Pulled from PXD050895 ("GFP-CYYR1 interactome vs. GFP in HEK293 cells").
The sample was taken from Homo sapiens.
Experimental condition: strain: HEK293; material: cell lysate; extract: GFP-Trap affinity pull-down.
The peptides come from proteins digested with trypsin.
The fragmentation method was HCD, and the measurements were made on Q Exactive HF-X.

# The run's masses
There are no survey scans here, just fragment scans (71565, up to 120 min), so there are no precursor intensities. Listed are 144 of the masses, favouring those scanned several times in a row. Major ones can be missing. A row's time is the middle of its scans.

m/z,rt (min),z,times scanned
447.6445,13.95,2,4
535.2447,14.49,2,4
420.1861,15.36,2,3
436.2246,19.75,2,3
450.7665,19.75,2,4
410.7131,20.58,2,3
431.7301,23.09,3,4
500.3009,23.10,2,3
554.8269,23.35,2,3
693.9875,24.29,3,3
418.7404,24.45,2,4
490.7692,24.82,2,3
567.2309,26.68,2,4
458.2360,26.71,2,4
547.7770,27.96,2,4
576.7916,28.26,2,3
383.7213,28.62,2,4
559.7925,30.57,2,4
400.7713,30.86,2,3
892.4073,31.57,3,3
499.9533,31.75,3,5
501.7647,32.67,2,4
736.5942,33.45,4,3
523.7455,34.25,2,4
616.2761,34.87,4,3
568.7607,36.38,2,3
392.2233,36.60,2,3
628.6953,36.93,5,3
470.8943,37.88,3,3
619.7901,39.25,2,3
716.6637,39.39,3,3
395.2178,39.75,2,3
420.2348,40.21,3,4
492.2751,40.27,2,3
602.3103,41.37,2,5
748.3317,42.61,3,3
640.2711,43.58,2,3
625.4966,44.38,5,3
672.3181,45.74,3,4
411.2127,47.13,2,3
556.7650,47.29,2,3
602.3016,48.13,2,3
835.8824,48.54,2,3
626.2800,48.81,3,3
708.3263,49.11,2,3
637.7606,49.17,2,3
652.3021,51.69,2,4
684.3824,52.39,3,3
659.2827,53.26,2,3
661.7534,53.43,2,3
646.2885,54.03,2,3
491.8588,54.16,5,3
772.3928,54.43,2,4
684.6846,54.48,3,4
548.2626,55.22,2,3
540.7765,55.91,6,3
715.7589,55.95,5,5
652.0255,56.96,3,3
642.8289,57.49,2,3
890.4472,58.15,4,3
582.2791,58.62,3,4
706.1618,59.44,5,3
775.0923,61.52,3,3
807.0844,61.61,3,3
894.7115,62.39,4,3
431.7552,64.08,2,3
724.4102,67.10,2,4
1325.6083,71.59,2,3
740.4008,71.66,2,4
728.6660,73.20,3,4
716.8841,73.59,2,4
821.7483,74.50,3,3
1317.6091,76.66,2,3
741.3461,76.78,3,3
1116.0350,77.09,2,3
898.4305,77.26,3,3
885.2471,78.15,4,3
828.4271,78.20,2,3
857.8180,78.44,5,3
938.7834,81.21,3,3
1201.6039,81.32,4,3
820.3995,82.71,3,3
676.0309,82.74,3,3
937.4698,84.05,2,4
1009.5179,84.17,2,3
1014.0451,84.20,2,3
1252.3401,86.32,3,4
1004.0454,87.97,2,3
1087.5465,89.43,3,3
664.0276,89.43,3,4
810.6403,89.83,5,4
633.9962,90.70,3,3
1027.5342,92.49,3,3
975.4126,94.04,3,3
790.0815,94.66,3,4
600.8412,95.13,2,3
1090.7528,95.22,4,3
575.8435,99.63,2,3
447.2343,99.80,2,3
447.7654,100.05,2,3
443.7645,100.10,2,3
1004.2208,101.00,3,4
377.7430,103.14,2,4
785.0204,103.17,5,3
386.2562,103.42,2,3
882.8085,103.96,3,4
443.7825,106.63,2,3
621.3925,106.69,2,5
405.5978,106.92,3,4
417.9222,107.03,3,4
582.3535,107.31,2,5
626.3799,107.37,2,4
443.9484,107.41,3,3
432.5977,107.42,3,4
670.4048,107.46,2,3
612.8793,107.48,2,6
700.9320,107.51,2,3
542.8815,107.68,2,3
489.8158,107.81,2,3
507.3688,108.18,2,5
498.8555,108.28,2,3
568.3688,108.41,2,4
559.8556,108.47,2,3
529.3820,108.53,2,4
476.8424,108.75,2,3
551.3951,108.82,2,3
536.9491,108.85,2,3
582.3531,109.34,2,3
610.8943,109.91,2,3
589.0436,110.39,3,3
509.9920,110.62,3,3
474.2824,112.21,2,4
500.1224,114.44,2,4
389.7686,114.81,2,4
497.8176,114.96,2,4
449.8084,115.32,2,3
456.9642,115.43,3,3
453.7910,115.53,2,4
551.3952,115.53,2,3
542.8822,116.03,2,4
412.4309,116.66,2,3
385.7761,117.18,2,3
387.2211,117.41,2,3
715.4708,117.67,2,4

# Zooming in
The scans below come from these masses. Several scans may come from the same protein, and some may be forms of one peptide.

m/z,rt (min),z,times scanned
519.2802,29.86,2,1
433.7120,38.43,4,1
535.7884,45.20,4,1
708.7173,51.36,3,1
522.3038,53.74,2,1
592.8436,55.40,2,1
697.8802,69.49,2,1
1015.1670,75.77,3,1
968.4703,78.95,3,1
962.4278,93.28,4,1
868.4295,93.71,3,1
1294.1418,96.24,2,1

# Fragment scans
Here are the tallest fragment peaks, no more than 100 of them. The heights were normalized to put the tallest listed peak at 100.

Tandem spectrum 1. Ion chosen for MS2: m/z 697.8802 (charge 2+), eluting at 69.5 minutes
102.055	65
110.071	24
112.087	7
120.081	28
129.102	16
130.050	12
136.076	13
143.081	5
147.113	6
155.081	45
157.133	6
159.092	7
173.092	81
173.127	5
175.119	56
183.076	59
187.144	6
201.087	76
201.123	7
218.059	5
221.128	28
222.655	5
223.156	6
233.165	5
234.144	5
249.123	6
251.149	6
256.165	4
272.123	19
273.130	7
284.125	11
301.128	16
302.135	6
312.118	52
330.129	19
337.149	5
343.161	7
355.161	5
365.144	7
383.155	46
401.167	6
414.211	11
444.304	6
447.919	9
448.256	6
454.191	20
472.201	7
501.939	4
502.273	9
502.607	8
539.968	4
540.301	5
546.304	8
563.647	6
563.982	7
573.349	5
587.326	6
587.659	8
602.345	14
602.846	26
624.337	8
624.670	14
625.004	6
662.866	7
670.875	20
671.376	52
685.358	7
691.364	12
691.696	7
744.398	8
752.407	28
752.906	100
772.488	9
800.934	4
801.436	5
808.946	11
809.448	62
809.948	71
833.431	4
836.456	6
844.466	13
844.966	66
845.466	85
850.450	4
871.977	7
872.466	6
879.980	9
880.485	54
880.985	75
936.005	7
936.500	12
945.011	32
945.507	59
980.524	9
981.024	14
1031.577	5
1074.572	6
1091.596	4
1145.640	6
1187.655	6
Best match: TFNCGVGAVLVVSK isolated at M+1
How sure: 30%
Source protein: Trifunctional purine biosynthetic protein adenosine-3 (GART, P22102), if the peptide is right
Labelled peaks:
120.08: imm(F)
129.10: y(1)-H2O
147.11: y(1)
221.13: a(2)
234.14: y(2)
249.12: b(2)
772.49: y(8)
1031.58: y(11)
1145.64: y(12)

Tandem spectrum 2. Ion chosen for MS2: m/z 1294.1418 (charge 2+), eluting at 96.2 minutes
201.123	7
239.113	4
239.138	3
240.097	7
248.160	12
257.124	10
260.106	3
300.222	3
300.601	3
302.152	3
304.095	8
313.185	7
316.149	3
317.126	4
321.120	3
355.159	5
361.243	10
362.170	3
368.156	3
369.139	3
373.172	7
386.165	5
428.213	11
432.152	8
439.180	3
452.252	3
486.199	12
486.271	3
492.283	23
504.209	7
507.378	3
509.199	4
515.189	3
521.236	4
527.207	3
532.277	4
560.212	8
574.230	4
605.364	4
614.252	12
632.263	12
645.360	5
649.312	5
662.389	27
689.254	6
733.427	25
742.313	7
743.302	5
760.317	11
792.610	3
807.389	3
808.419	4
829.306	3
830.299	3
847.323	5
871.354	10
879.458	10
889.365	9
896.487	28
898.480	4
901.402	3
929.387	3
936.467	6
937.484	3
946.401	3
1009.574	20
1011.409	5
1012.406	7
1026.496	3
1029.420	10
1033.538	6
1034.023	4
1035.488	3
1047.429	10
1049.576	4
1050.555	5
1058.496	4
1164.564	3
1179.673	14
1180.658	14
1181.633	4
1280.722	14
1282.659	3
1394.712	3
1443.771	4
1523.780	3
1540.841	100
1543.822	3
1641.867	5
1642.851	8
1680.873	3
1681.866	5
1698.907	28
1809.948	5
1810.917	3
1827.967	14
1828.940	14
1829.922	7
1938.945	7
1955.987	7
Best match: TVDGMQQEGTPYTGILYAGIMLTK
How sure: 99%
Source protein: Trifunctional purine biosynthetic protein adenosine-3 (GART, P22102)
Labelled peaks:
201.12: b(2)
248.16: y(2)
257.12: QQ internal
260.11: MQ internal
302.15: GIM internal
304.10: DGM internal
316.15: b(3)
317.13: GMQ internal
355.16: b(4)-H2O
361.24: y(3)
362.17: TPY internal
368.16: QQE-H2O internal
373.17: b(4)
386.17: QQE internal
432.15: DGMQ internal
486.20: b(5)-H2O
492.28: y(4)
504.21: b(5)
532.28: PYTGI internal
605.36: y(5)
614.25: b(6)-H2O
632.26: b(6)
645.36: y(6)-NH3
662.39: y(6)
733.43: y(7)
742.31: b(7)-H2O
743.30: b(7)-NH3
760.32: b(7)
871.35: b(8)-H2O
879.46: y(8)-NH3
889.37: b(8)
896.49: y(8)
946.40: b(9)
1009.57: y(9)
1029.42: b(10)-H2O
1033.54: y(19)-H2O++
1034.02: y(19)-NH3++
1047.43: b(10)
1179.67: y(11)
1280.72: y(12)
1443.77: y(13)
1540.84: y(14)
1641.87: y(15)
1680.87: y(16)-H2O
1681.87: y(16)-NH3
1698.91: y(16)
1809.95: y(17)-H2O
1810.92: y(17)-NH3
1827.97: y(17)
1955.99: y(18)

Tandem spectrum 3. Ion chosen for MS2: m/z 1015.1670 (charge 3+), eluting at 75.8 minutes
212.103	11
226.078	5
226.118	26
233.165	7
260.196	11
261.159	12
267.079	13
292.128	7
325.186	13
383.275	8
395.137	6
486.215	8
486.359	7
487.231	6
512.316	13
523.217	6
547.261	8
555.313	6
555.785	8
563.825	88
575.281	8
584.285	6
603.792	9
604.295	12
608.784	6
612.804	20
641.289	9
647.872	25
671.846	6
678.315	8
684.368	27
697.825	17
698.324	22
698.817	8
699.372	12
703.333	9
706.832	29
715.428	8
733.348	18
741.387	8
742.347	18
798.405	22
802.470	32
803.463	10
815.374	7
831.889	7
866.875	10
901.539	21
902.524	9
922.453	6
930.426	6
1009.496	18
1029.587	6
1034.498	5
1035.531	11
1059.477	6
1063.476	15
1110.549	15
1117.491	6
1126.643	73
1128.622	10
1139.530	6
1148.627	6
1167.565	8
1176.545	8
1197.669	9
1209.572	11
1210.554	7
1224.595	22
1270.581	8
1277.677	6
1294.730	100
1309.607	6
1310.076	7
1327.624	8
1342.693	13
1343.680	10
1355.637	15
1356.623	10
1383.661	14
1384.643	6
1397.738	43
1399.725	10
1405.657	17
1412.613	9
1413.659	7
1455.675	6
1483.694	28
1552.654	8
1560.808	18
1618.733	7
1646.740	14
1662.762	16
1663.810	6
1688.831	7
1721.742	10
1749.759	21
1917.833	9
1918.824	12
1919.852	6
Best match: RLLEGDGGPNTGGMGAYCPAPQVSNDLLLK
How sure: 99%
Source protein: Trifunctional purine biosynthetic protein adenosine-3 (GART, P22102)
Labelled peaks:
212.10: PN internal
226.12: PQ internal
260.20: y(2)
267.08: YC internal
292.13: GAY internal
325.19: PQV internal
383.28: b(3)
395.14: GAYC internal
486.36: y(4)
512.32: b(4)
547.26: b(11)-NH3++
555.31: y(10)-NH3++
555.79: b(11)++
563.83: y(10)++
575.28: b(12)-H2O++
584.29: b(12)++
603.79: b(13)-H2O++
604.30: b(13)-NH3++
612.80: b(13)++
641.29: PQVSND internal
647.87: y(12)++
678.32: b(14)++
684.37: b(6)
697.83: b(15)-H2O++
698.32: b(15)-NH3++
699.37: y(13)++
706.83: b(15)++
715.43: y(6)
733.35: b(16)-H2O++
741.39: b(7)
742.35: b(16)++
798.41: b(8)
802.47: y(7)
815.37: b(17)-NH3++
866.88: b(18)-NH3++
901.54: y(8)
1009.50: b(10)
1029.59: y(9)
1063.48: b(22)-NH3++
1110.55: b(11)
1126.64: y(10)
1167.57: b(12)
1197.67: y(11)
1224.60: b(13)
1270.58: b(26)-H2O++
1294.73: y(12)
1327.62: b(27)-NH3++
1355.64: b(14)
1383.66: b(28)-H2O++
1397.74: y(13)
1483.69: b(16)
1560.81: y(14)
1646.74: b(17)
1749.76: b(18)
1917.83: b(20)
1918.82: b(20) M+1

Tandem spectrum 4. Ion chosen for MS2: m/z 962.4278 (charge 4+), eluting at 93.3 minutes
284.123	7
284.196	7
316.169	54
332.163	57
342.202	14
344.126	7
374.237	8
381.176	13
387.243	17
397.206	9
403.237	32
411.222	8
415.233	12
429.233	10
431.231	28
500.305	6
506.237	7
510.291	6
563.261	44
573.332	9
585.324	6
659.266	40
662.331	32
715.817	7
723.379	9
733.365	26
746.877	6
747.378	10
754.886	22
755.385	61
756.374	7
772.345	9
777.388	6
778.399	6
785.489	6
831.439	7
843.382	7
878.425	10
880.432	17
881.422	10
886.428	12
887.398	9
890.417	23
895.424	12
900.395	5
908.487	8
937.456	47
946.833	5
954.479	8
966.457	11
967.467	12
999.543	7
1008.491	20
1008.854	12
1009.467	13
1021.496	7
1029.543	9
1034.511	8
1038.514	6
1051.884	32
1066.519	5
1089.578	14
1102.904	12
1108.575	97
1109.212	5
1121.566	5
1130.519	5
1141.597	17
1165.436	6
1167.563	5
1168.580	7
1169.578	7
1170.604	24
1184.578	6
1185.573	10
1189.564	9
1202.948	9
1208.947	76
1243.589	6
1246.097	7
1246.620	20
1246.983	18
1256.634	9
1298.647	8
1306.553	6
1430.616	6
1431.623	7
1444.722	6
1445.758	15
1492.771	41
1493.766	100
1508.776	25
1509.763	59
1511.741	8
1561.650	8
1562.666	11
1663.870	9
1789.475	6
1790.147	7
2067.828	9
Best match: ACGKAGCALLGGETAEM(ox)PD(-h2o)MYPPGEYDLAGFAVGAMER
How sure: 10%
Could also be: ACGKAGCALLGGET(-h2o)AEM(ox)PDMYPPGEYDLAGFAVGAMER 5%; ACGKAGCALLGGE(-h2o)TAEM(ox)PDMYPPGEYDLAGFAVGAMER 5%; ACGKAGCALLGGETAE(-h2o)M(ox)PDMYPPGEYDLAGFAVGAMER 5%
Localization is not certain.
Source protein: Trifunctional purine biosynthetic protein adenosine-3 (GART, P22102), if the peptide is right
Labelled peaks for the first candidate:
506.24: y(4)
563.26: y(5)
662.33: y(6)
733.37: y(7)
880.43: y(8)
881.42: y(17)-H2O++
887.40: b(19)++
890.42: y(17)++
937.46: y(9)
1008.49: y(10)
1121.57: y(11)
1561.65: b(17)-H2O
1562.67: b(17)-NH3
2067.83: b(21)

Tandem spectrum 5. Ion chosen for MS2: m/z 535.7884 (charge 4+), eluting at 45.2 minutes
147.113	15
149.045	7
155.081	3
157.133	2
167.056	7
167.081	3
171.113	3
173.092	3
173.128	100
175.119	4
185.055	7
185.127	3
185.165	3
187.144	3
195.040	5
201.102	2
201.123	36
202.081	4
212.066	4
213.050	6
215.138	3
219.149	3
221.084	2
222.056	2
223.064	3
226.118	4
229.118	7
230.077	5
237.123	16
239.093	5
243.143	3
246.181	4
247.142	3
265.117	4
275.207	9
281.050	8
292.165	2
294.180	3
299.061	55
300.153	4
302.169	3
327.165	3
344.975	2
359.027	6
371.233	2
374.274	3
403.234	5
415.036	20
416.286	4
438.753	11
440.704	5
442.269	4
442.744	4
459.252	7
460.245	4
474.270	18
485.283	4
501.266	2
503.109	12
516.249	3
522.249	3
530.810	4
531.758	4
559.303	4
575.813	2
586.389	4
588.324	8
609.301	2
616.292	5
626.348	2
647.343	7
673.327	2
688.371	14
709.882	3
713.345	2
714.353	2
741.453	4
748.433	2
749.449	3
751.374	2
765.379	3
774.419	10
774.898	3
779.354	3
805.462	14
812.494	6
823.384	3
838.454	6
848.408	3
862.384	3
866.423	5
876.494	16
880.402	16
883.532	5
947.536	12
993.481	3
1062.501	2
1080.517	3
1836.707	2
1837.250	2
Best match: SLTYKESGVDIAAGNM(ox)LVKK
How sure: 99%
Source protein: Trifunctional purine biosynthetic protein adenosine-3 (GART, P22102)
Labelled peaks:
147.11: y(1)
157.13: IA-CO internal
173.13: a(2)
185.13: IA internal
187.14: LT-CO internal
201.12: b(2)
215.14: LT internal
229.12: DI internal
237.12: TY-CO internal
265.12: TY internal
275.21: y(2)
292.17: YK internal
300.15: DIA internal
302.17: b(3)
371.23: y(7)-CH4SO++
374.27: y(3)
403.23: y(7)++
438.75: y(8)++
442.27: y(9)-CH4SO++
474.27: y(9)++
530.81: y(10)++
531.76: b(10)-H2O++
559.30: y(16)+++
588.32: y(11)++
647.34: y(18)+++
709.88: y(14)++
748.43: y(6)
805.46: y(7)
812.49: y(8)-CH4SO
838.45: y(16)++
848.41: b(8)-H2O
866.42: b(8)
876.49: y(8)
883.53: y(9)-CH4SO
947.54: y(9)
1062.50: b(10)-H2O
1080.52: b(10)

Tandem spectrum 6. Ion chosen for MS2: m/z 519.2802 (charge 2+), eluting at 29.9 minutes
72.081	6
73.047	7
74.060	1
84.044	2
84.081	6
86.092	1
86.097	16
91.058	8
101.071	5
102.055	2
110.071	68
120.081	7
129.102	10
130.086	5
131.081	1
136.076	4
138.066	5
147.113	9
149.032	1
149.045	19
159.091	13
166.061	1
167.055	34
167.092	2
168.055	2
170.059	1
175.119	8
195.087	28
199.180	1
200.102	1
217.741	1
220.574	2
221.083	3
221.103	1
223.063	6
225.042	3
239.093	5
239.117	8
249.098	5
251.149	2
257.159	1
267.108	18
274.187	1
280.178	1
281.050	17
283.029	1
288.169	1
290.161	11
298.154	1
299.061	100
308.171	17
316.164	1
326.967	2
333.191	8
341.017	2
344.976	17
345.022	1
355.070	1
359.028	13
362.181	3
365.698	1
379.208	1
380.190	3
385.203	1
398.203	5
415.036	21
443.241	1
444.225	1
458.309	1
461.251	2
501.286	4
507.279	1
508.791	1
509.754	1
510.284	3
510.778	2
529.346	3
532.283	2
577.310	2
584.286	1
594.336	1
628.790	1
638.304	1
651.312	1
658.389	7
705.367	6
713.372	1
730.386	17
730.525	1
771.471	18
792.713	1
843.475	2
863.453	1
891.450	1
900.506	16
Best match: HGIPTAQWK
How sure: 99%
Source protein: Trifunctional purine biosynthetic protein adenosine-3 (GART, P22102)
Labelled peaks:
74.06: imm(T)
84.04: imm(Q-NH3)
84.08: imm(K-NH3)
86.10: imm(L/I)
101.07: imm(Q)
110.07: imm(H)
129.10: y(1)-H2O
130.09: y(1)-NH3
147.11: y(1)
159.09: imm(W)
167.09: a(2)
195.09: b(2)
280.18: a(3)
290.16: b(3)-H2O
308.17: b(3)
316.16: y(2)-NH3
333.19: y(2)
365.70: y(6)++
398.20: PTAQ internal
443.24: y(3)-H2O
444.23: y(3)-NH3
461.25: y(3)
532.28: y(4)
577.31: b(6)
584.29: PTAQW internal
705.37: b(7)
730.39: y(6)
843.48: y(7)
863.45: a(8)
891.45: b(8)

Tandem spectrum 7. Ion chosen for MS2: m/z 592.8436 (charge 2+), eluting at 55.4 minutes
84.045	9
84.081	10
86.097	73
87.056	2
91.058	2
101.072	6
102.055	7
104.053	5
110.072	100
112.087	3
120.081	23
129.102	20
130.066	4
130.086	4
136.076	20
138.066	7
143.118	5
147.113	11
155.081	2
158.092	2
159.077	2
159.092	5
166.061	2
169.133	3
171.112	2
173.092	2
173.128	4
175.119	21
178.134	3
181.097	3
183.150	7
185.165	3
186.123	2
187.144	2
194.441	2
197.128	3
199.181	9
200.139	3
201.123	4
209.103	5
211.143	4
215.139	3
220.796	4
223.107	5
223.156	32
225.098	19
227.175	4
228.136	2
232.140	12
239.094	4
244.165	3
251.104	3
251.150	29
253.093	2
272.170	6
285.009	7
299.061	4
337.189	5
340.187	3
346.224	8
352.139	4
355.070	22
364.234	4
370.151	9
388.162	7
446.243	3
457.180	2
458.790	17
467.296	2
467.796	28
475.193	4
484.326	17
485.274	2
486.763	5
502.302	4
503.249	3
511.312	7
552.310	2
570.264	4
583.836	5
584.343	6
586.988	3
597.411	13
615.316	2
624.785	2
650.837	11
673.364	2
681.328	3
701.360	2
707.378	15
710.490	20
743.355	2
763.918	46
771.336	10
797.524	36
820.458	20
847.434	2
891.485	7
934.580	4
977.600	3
Best match: YSHSLLPVLR
How sure: 99%
Source protein: Trifunctional purine biosynthetic protein adenosine-3 (GART, P22102)
Labelled peaks:
86.10: imm(L/I)
110.07: imm(H)
112.09: imm(R-NH3)
136.08: imm(Y)
158.09: y(1)-NH3
169.13: PV-CO internal
173.13: SL-CO internal
175.12: y(1)
183.15: LP-CO internal
197.13: PV internal
199.18: LL-CO internal
201.12: SL internal
211.14: LP internal
223.11: a(2)
225.10: SH internal
227.18: LL internal
251.10: b(2)
370.15: b(3)-H2O
388.16: b(3)
457.18: b(4)-H2O
458.79: y(8)-H2O++
467.30: y(4)-NH3
467.80: y(8)++
475.19: b(4)
484.33: y(4)
502.30: y(9)-H2O++
511.31: y(9)++
570.26: b(5)-H2O
583.84: precursor-H2O++
584.34: precursor-H2O++ M+1
597.41: y(5)
673.36: a(6)
701.36: b(6)
710.49: y(6)
797.52: y(7)
934.58: y(8)

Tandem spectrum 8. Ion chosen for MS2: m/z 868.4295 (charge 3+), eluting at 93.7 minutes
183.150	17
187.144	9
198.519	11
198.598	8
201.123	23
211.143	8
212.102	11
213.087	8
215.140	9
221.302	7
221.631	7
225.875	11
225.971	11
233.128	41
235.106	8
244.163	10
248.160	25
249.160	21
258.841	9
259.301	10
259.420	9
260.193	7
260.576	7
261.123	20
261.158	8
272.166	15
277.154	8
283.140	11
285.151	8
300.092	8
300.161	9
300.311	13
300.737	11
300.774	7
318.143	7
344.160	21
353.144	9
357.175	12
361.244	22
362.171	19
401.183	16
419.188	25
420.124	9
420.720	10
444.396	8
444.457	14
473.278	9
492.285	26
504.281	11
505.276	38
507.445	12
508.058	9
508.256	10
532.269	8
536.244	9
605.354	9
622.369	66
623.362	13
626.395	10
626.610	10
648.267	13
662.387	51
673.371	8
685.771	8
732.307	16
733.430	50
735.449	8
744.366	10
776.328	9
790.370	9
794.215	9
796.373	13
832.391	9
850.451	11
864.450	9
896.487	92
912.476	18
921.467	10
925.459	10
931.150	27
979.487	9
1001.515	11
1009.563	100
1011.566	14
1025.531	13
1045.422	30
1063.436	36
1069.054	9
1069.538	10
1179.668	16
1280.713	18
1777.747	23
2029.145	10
Relative to scan 2, this peptide measures about 16.00 Da heavier. Recurring here: scan 2's y(3), y(4), y(6), y(7), y(8), y(9), y(11) and y(12). Shifted by that mass: scan 2's b(6) to 648.27, b(7) to 776.33, b(10) to 1063.44.
Best match: TVDGM(ox)QQEGTPYTGILYAGIMLTK
How sure: 99%
Source protein: Trifunctional purine biosynthetic protein adenosine-3 (GART, P22102)
Labelled peaks:
201.12: b(2)
248.16: y(2)
344.16: TPY-H2O internal
361.24: y(3)
362.17: TPY internal
419.19: GTPY internal
492.29: y(4)
648.27: b(6)
662.39: y(6)
733.43: y(7)
776.33: b(7)
896.49: y(8)
1009.56: y(9)
1045.42: b(10)-H2O
1063.44: b(10)
1179.67: y(11)
1280.71: y(12)

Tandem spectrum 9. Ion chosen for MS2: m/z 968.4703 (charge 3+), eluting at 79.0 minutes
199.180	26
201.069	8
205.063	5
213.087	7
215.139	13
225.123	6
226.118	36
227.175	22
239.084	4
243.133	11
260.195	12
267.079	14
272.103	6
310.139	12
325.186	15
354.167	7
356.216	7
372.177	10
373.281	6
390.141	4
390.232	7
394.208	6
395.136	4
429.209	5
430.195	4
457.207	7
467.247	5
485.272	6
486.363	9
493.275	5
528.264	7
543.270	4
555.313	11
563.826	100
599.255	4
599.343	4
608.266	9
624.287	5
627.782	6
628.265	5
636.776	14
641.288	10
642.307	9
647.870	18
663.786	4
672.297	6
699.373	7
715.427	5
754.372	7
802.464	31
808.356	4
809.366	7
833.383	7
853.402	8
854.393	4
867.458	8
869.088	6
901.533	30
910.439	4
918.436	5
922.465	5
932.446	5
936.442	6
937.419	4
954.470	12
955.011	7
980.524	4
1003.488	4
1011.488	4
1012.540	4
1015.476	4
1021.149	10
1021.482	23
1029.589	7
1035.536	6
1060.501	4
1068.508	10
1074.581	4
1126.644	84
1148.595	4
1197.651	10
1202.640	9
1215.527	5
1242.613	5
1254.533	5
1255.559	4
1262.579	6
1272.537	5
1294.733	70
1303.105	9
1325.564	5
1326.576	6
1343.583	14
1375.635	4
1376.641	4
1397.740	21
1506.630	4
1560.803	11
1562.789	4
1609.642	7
Against scan 3, this peptide measures about 140.09 Da lighter. The peaks in common include scan 3's y(9), y(10), y(10)++, y(12), y(12)++, y(13), y(13)++ and y(14). Shifted by that mass: scan 3's b(14) to 1215.53 (b(13) here), b(16) to 1343.58 (b(15) here), b(18) to 1609.64 (b(17) here).
Best match: LLEGDGGPNTGGM(ox)GAYCPAPQVSNDLLLK
How sure: 99%
Source protein: Trifunctional purine biosynthetic protein adenosine-3 (GART, P22102)
Labelled peaks:
199.18: a(2)
201.07: CP internal
205.06: GM(ox) internal
215.14: LE-CO internal
225.12: LE-H2O internal
226.12: PQ internal
227.18: b(2)
239.08: YC-CO internal
243.13: LE internal
260.20: y(2)
267.08: YC internal
272.10: CPA internal
325.19: PQV internal
356.22: b(3)
373.28: y(3)
394.21: PAPQ internal
395.14: GAYC internal
429.21: QVSN internal
430.20: SNDL internal
486.36: y(4)
493.28: PAPQV internal
528.26: b(5)
555.31: y(10)-NH3++
563.83: y(10)++
599.34: y(11)++
641.29: PQVSND internal
642.31: b(7)
647.87: y(12)++
699.37: y(13)++
715.43: y(6)
802.46: y(7)
853.40: b(9)
901.53: y(8)
936.44: b(10)-H2O
937.42: b(10)-NH3
1029.59: y(9)
1126.64: y(10)
1215.53: b(13)
1254.53: b(14)-H2O
1272.54: b(14)
1294.73: y(12)
1325.56: b(15)-H2O
1326.58: b(15)-H2O M+1
1343.58: b(15)
1397.74: y(13)
1560.80: y(14)
1609.64: b(17)

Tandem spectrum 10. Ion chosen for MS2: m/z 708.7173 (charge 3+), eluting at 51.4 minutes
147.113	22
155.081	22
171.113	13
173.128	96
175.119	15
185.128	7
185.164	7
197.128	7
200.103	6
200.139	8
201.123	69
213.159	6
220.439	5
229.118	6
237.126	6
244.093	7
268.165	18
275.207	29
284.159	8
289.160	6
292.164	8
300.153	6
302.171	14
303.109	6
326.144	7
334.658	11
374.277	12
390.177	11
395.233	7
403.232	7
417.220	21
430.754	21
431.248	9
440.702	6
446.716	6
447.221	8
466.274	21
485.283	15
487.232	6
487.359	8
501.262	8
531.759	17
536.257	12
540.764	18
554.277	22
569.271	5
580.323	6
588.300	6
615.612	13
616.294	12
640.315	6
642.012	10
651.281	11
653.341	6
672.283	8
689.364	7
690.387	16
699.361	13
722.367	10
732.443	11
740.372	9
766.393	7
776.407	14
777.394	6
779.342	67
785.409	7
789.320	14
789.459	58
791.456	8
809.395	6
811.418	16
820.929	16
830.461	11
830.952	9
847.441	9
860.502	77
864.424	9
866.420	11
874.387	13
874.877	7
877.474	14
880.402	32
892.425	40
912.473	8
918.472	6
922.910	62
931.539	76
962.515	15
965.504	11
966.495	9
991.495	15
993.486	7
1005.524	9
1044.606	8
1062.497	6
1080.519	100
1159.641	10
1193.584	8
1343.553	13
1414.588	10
Compared with scan 5, this peptide measures about 15.99 Da lighter. Recurring here: that scan's b(2), b(3), b(8), b(10), y(1), y(2) and y(3). Shifted by that mass, divided by the ion's charge: scan 5's y(6) to 732.44, y(7) to 789.46, y(7)++ to 395.23, y(8) to 860.50, y(8)++ to 430.75.
Best match: SLTYKESGVDIAAGNMLVKK
How sure: 99%
Source protein: Trifunctional purine biosynthetic protein adenosine-3 (GART, P22102)
Labelled peaks:
147.11: y(1)
173.13: a(2)
185.13: IA internal
185.16: LV-CO internal
200.10: AAG internal
201.12: b(2)
213.16: LV internal
229.12: DI internal
275.21: y(2)
284.16: b(3)-H2O
292.16: YK internal
300.15: DIA internal
302.17: b(3)
303.11: GNM internal
374.28: y(3)
395.23: y(7)++
430.75: y(8)++
447.22: b(4)-H2O
466.27: y(9)++
487.36: y(4)
531.76: b(10)-H2O++
540.76: b(10)++
580.32: y(11)++
588.30: b(11)-H2O++
642.01: y(18)+++
722.37: b(6)
732.44: y(6)
789.46: y(7)
809.40: b(7)
830.46: y(16)++
860.50: y(8)
866.42: b(8)
931.54: y(9)
962.52: y(18)++
965.50: b(9)
1044.61: y(10)
1062.50: b(10)-H2O
1080.52: b(10)
1159.64: y(11)
1193.58: b(11)

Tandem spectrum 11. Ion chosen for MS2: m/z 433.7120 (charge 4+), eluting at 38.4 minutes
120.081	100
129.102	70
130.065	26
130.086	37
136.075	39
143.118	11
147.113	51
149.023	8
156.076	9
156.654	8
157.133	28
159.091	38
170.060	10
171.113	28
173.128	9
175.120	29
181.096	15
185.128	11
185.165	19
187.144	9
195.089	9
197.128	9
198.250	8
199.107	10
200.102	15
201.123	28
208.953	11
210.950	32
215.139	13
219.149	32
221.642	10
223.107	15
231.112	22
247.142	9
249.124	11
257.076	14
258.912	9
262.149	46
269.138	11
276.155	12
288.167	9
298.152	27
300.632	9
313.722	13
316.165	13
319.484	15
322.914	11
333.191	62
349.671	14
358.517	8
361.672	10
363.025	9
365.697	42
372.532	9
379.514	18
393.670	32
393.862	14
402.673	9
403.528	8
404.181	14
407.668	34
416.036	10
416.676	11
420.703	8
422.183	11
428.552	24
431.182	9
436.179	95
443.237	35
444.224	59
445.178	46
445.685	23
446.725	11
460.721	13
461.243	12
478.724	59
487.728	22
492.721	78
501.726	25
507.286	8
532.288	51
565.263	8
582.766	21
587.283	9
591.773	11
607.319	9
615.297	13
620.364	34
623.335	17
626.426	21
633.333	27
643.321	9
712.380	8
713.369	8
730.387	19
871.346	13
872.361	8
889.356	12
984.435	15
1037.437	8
Against scan 6, this peptide measures about 694.27 Da heavier. The peaks in common include that scan's y(1), y(2), y(3), y(4), y(6) and y(6)++. Moved by the same mass: scan 6's b(2) to 889.36 (b(7) here).
Best match: EFM(ox)DRHGIPTAQWK
How sure: 99%
Source protein: Trifunctional purine biosynthetic protein adenosine-3 (GART, P22102)
Labelled peaks:
120.08: imm(F)
129.10: y(1)-H2O
130.09: y(1)-NH3
143.12: GI-CO internal
147.11: y(1)
159.09: imm(W)
171.11: GI internal
181.10: PT-H2O internal
195.09: HG internal
199.11: PT internal
200.10: AQ internal
249.12: a(2)
316.17: y(2)-NH3
333.19: y(2)
365.70: y(6)++
407.67: b(6)-H2O++
416.68: b(6)++
436.18: b(7)-H2O++
443.24: y(3)-H2O
444.22: y(3)-NH3
445.18: b(7)++
461.24: y(3)
492.72: b(8)-H2O++
501.73: b(8)++
532.29: y(4)
591.77: b(10)-H2O++
633.33: y(5)
712.38: y(6)-H2O
713.37: y(6)-NH3
730.39: y(6)
871.35: b(7)-H2O
889.36: b(7)
984.44: b(8)-H2O

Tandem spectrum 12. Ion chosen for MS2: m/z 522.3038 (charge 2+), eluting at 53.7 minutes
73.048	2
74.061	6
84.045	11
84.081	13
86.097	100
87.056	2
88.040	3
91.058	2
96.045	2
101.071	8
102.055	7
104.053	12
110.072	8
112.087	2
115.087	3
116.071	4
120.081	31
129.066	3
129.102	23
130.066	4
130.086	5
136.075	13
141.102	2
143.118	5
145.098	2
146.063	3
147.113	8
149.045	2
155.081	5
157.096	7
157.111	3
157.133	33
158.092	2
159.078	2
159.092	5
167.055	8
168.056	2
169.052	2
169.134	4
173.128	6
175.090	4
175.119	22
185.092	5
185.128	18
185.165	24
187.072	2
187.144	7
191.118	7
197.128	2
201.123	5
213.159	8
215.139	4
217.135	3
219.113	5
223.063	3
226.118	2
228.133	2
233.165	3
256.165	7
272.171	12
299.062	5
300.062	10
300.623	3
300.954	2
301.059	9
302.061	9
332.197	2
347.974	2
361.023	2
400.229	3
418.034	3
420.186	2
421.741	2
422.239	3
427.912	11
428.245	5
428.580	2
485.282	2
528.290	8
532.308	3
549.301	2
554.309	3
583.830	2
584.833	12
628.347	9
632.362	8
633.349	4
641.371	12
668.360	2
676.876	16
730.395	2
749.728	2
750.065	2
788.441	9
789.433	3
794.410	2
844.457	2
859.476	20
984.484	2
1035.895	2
Best match: AIAFLQQPR
How sure: 99%
Source protein: Trifunctional purine biosynthetic protein adenosine-3 (GART, P22102)
Labelled peaks:
84.05: imm(Q-NH3)
86.10: imm(L/I)
101.07: imm(Q)
112.09: imm(R-NH3)
120.08: imm(F)
157.13: a(2)
158.09: y(1)-NH3
175.12: y(1)
185.13: b(2)
256.17: b(3)
272.17: y(2)
332.20: IAF internal
400.23: y(3)
528.29: y(4)
641.37: y(5)
788.44: y(6)
859.48: y(7)

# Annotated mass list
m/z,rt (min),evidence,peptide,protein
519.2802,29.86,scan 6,HGIPTAQWK,GART
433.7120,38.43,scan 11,EFM(ox)DRHGIPTAQWK,GART
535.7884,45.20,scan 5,SLTYKESGVDIAAGNM(ox)LVKK,GART
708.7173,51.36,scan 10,SLTYKESGVDIAAGNMLVKK,GART
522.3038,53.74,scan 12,AIAFLQQPR,GART
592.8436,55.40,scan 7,YSHSLLPVLR,GART
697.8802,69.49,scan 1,TFNCGVGAVLVVSK isolated at M+1 (only a guess),"GART, if the peptide is right"
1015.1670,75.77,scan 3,RLLEGDGGPNTGGMGAYCPAPQVSNDLLLK,GART
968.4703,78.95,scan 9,LLEGDGGPNTGGM(ox)GAYCPAPQVSNDLLLK,GART
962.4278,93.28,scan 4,ACGKAGCALLGGETAEM(ox)PD(-h2o)MYPPGEYDLAGFAVGAMER (only a guess),"GART, if the peptide is right"
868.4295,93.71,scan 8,TVDGM(ox)QQEGTPYTGILYAGIMLTK,GART
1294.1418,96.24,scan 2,TVDGMQQEGTPYTGILYAGIMLTK,GART

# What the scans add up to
- Scans 2, 3, 5, 6, 7, 8, 9, 10, 11 and 12: 8 peptides of Trifunctional purine biosynthetic protein adenosine-3 (GART, P22102). These scans cover residues 112-125, 220-249, 258-281, 425-453 and 662-671 of its 1010 residues. Scans 1 and 4 may belong here too.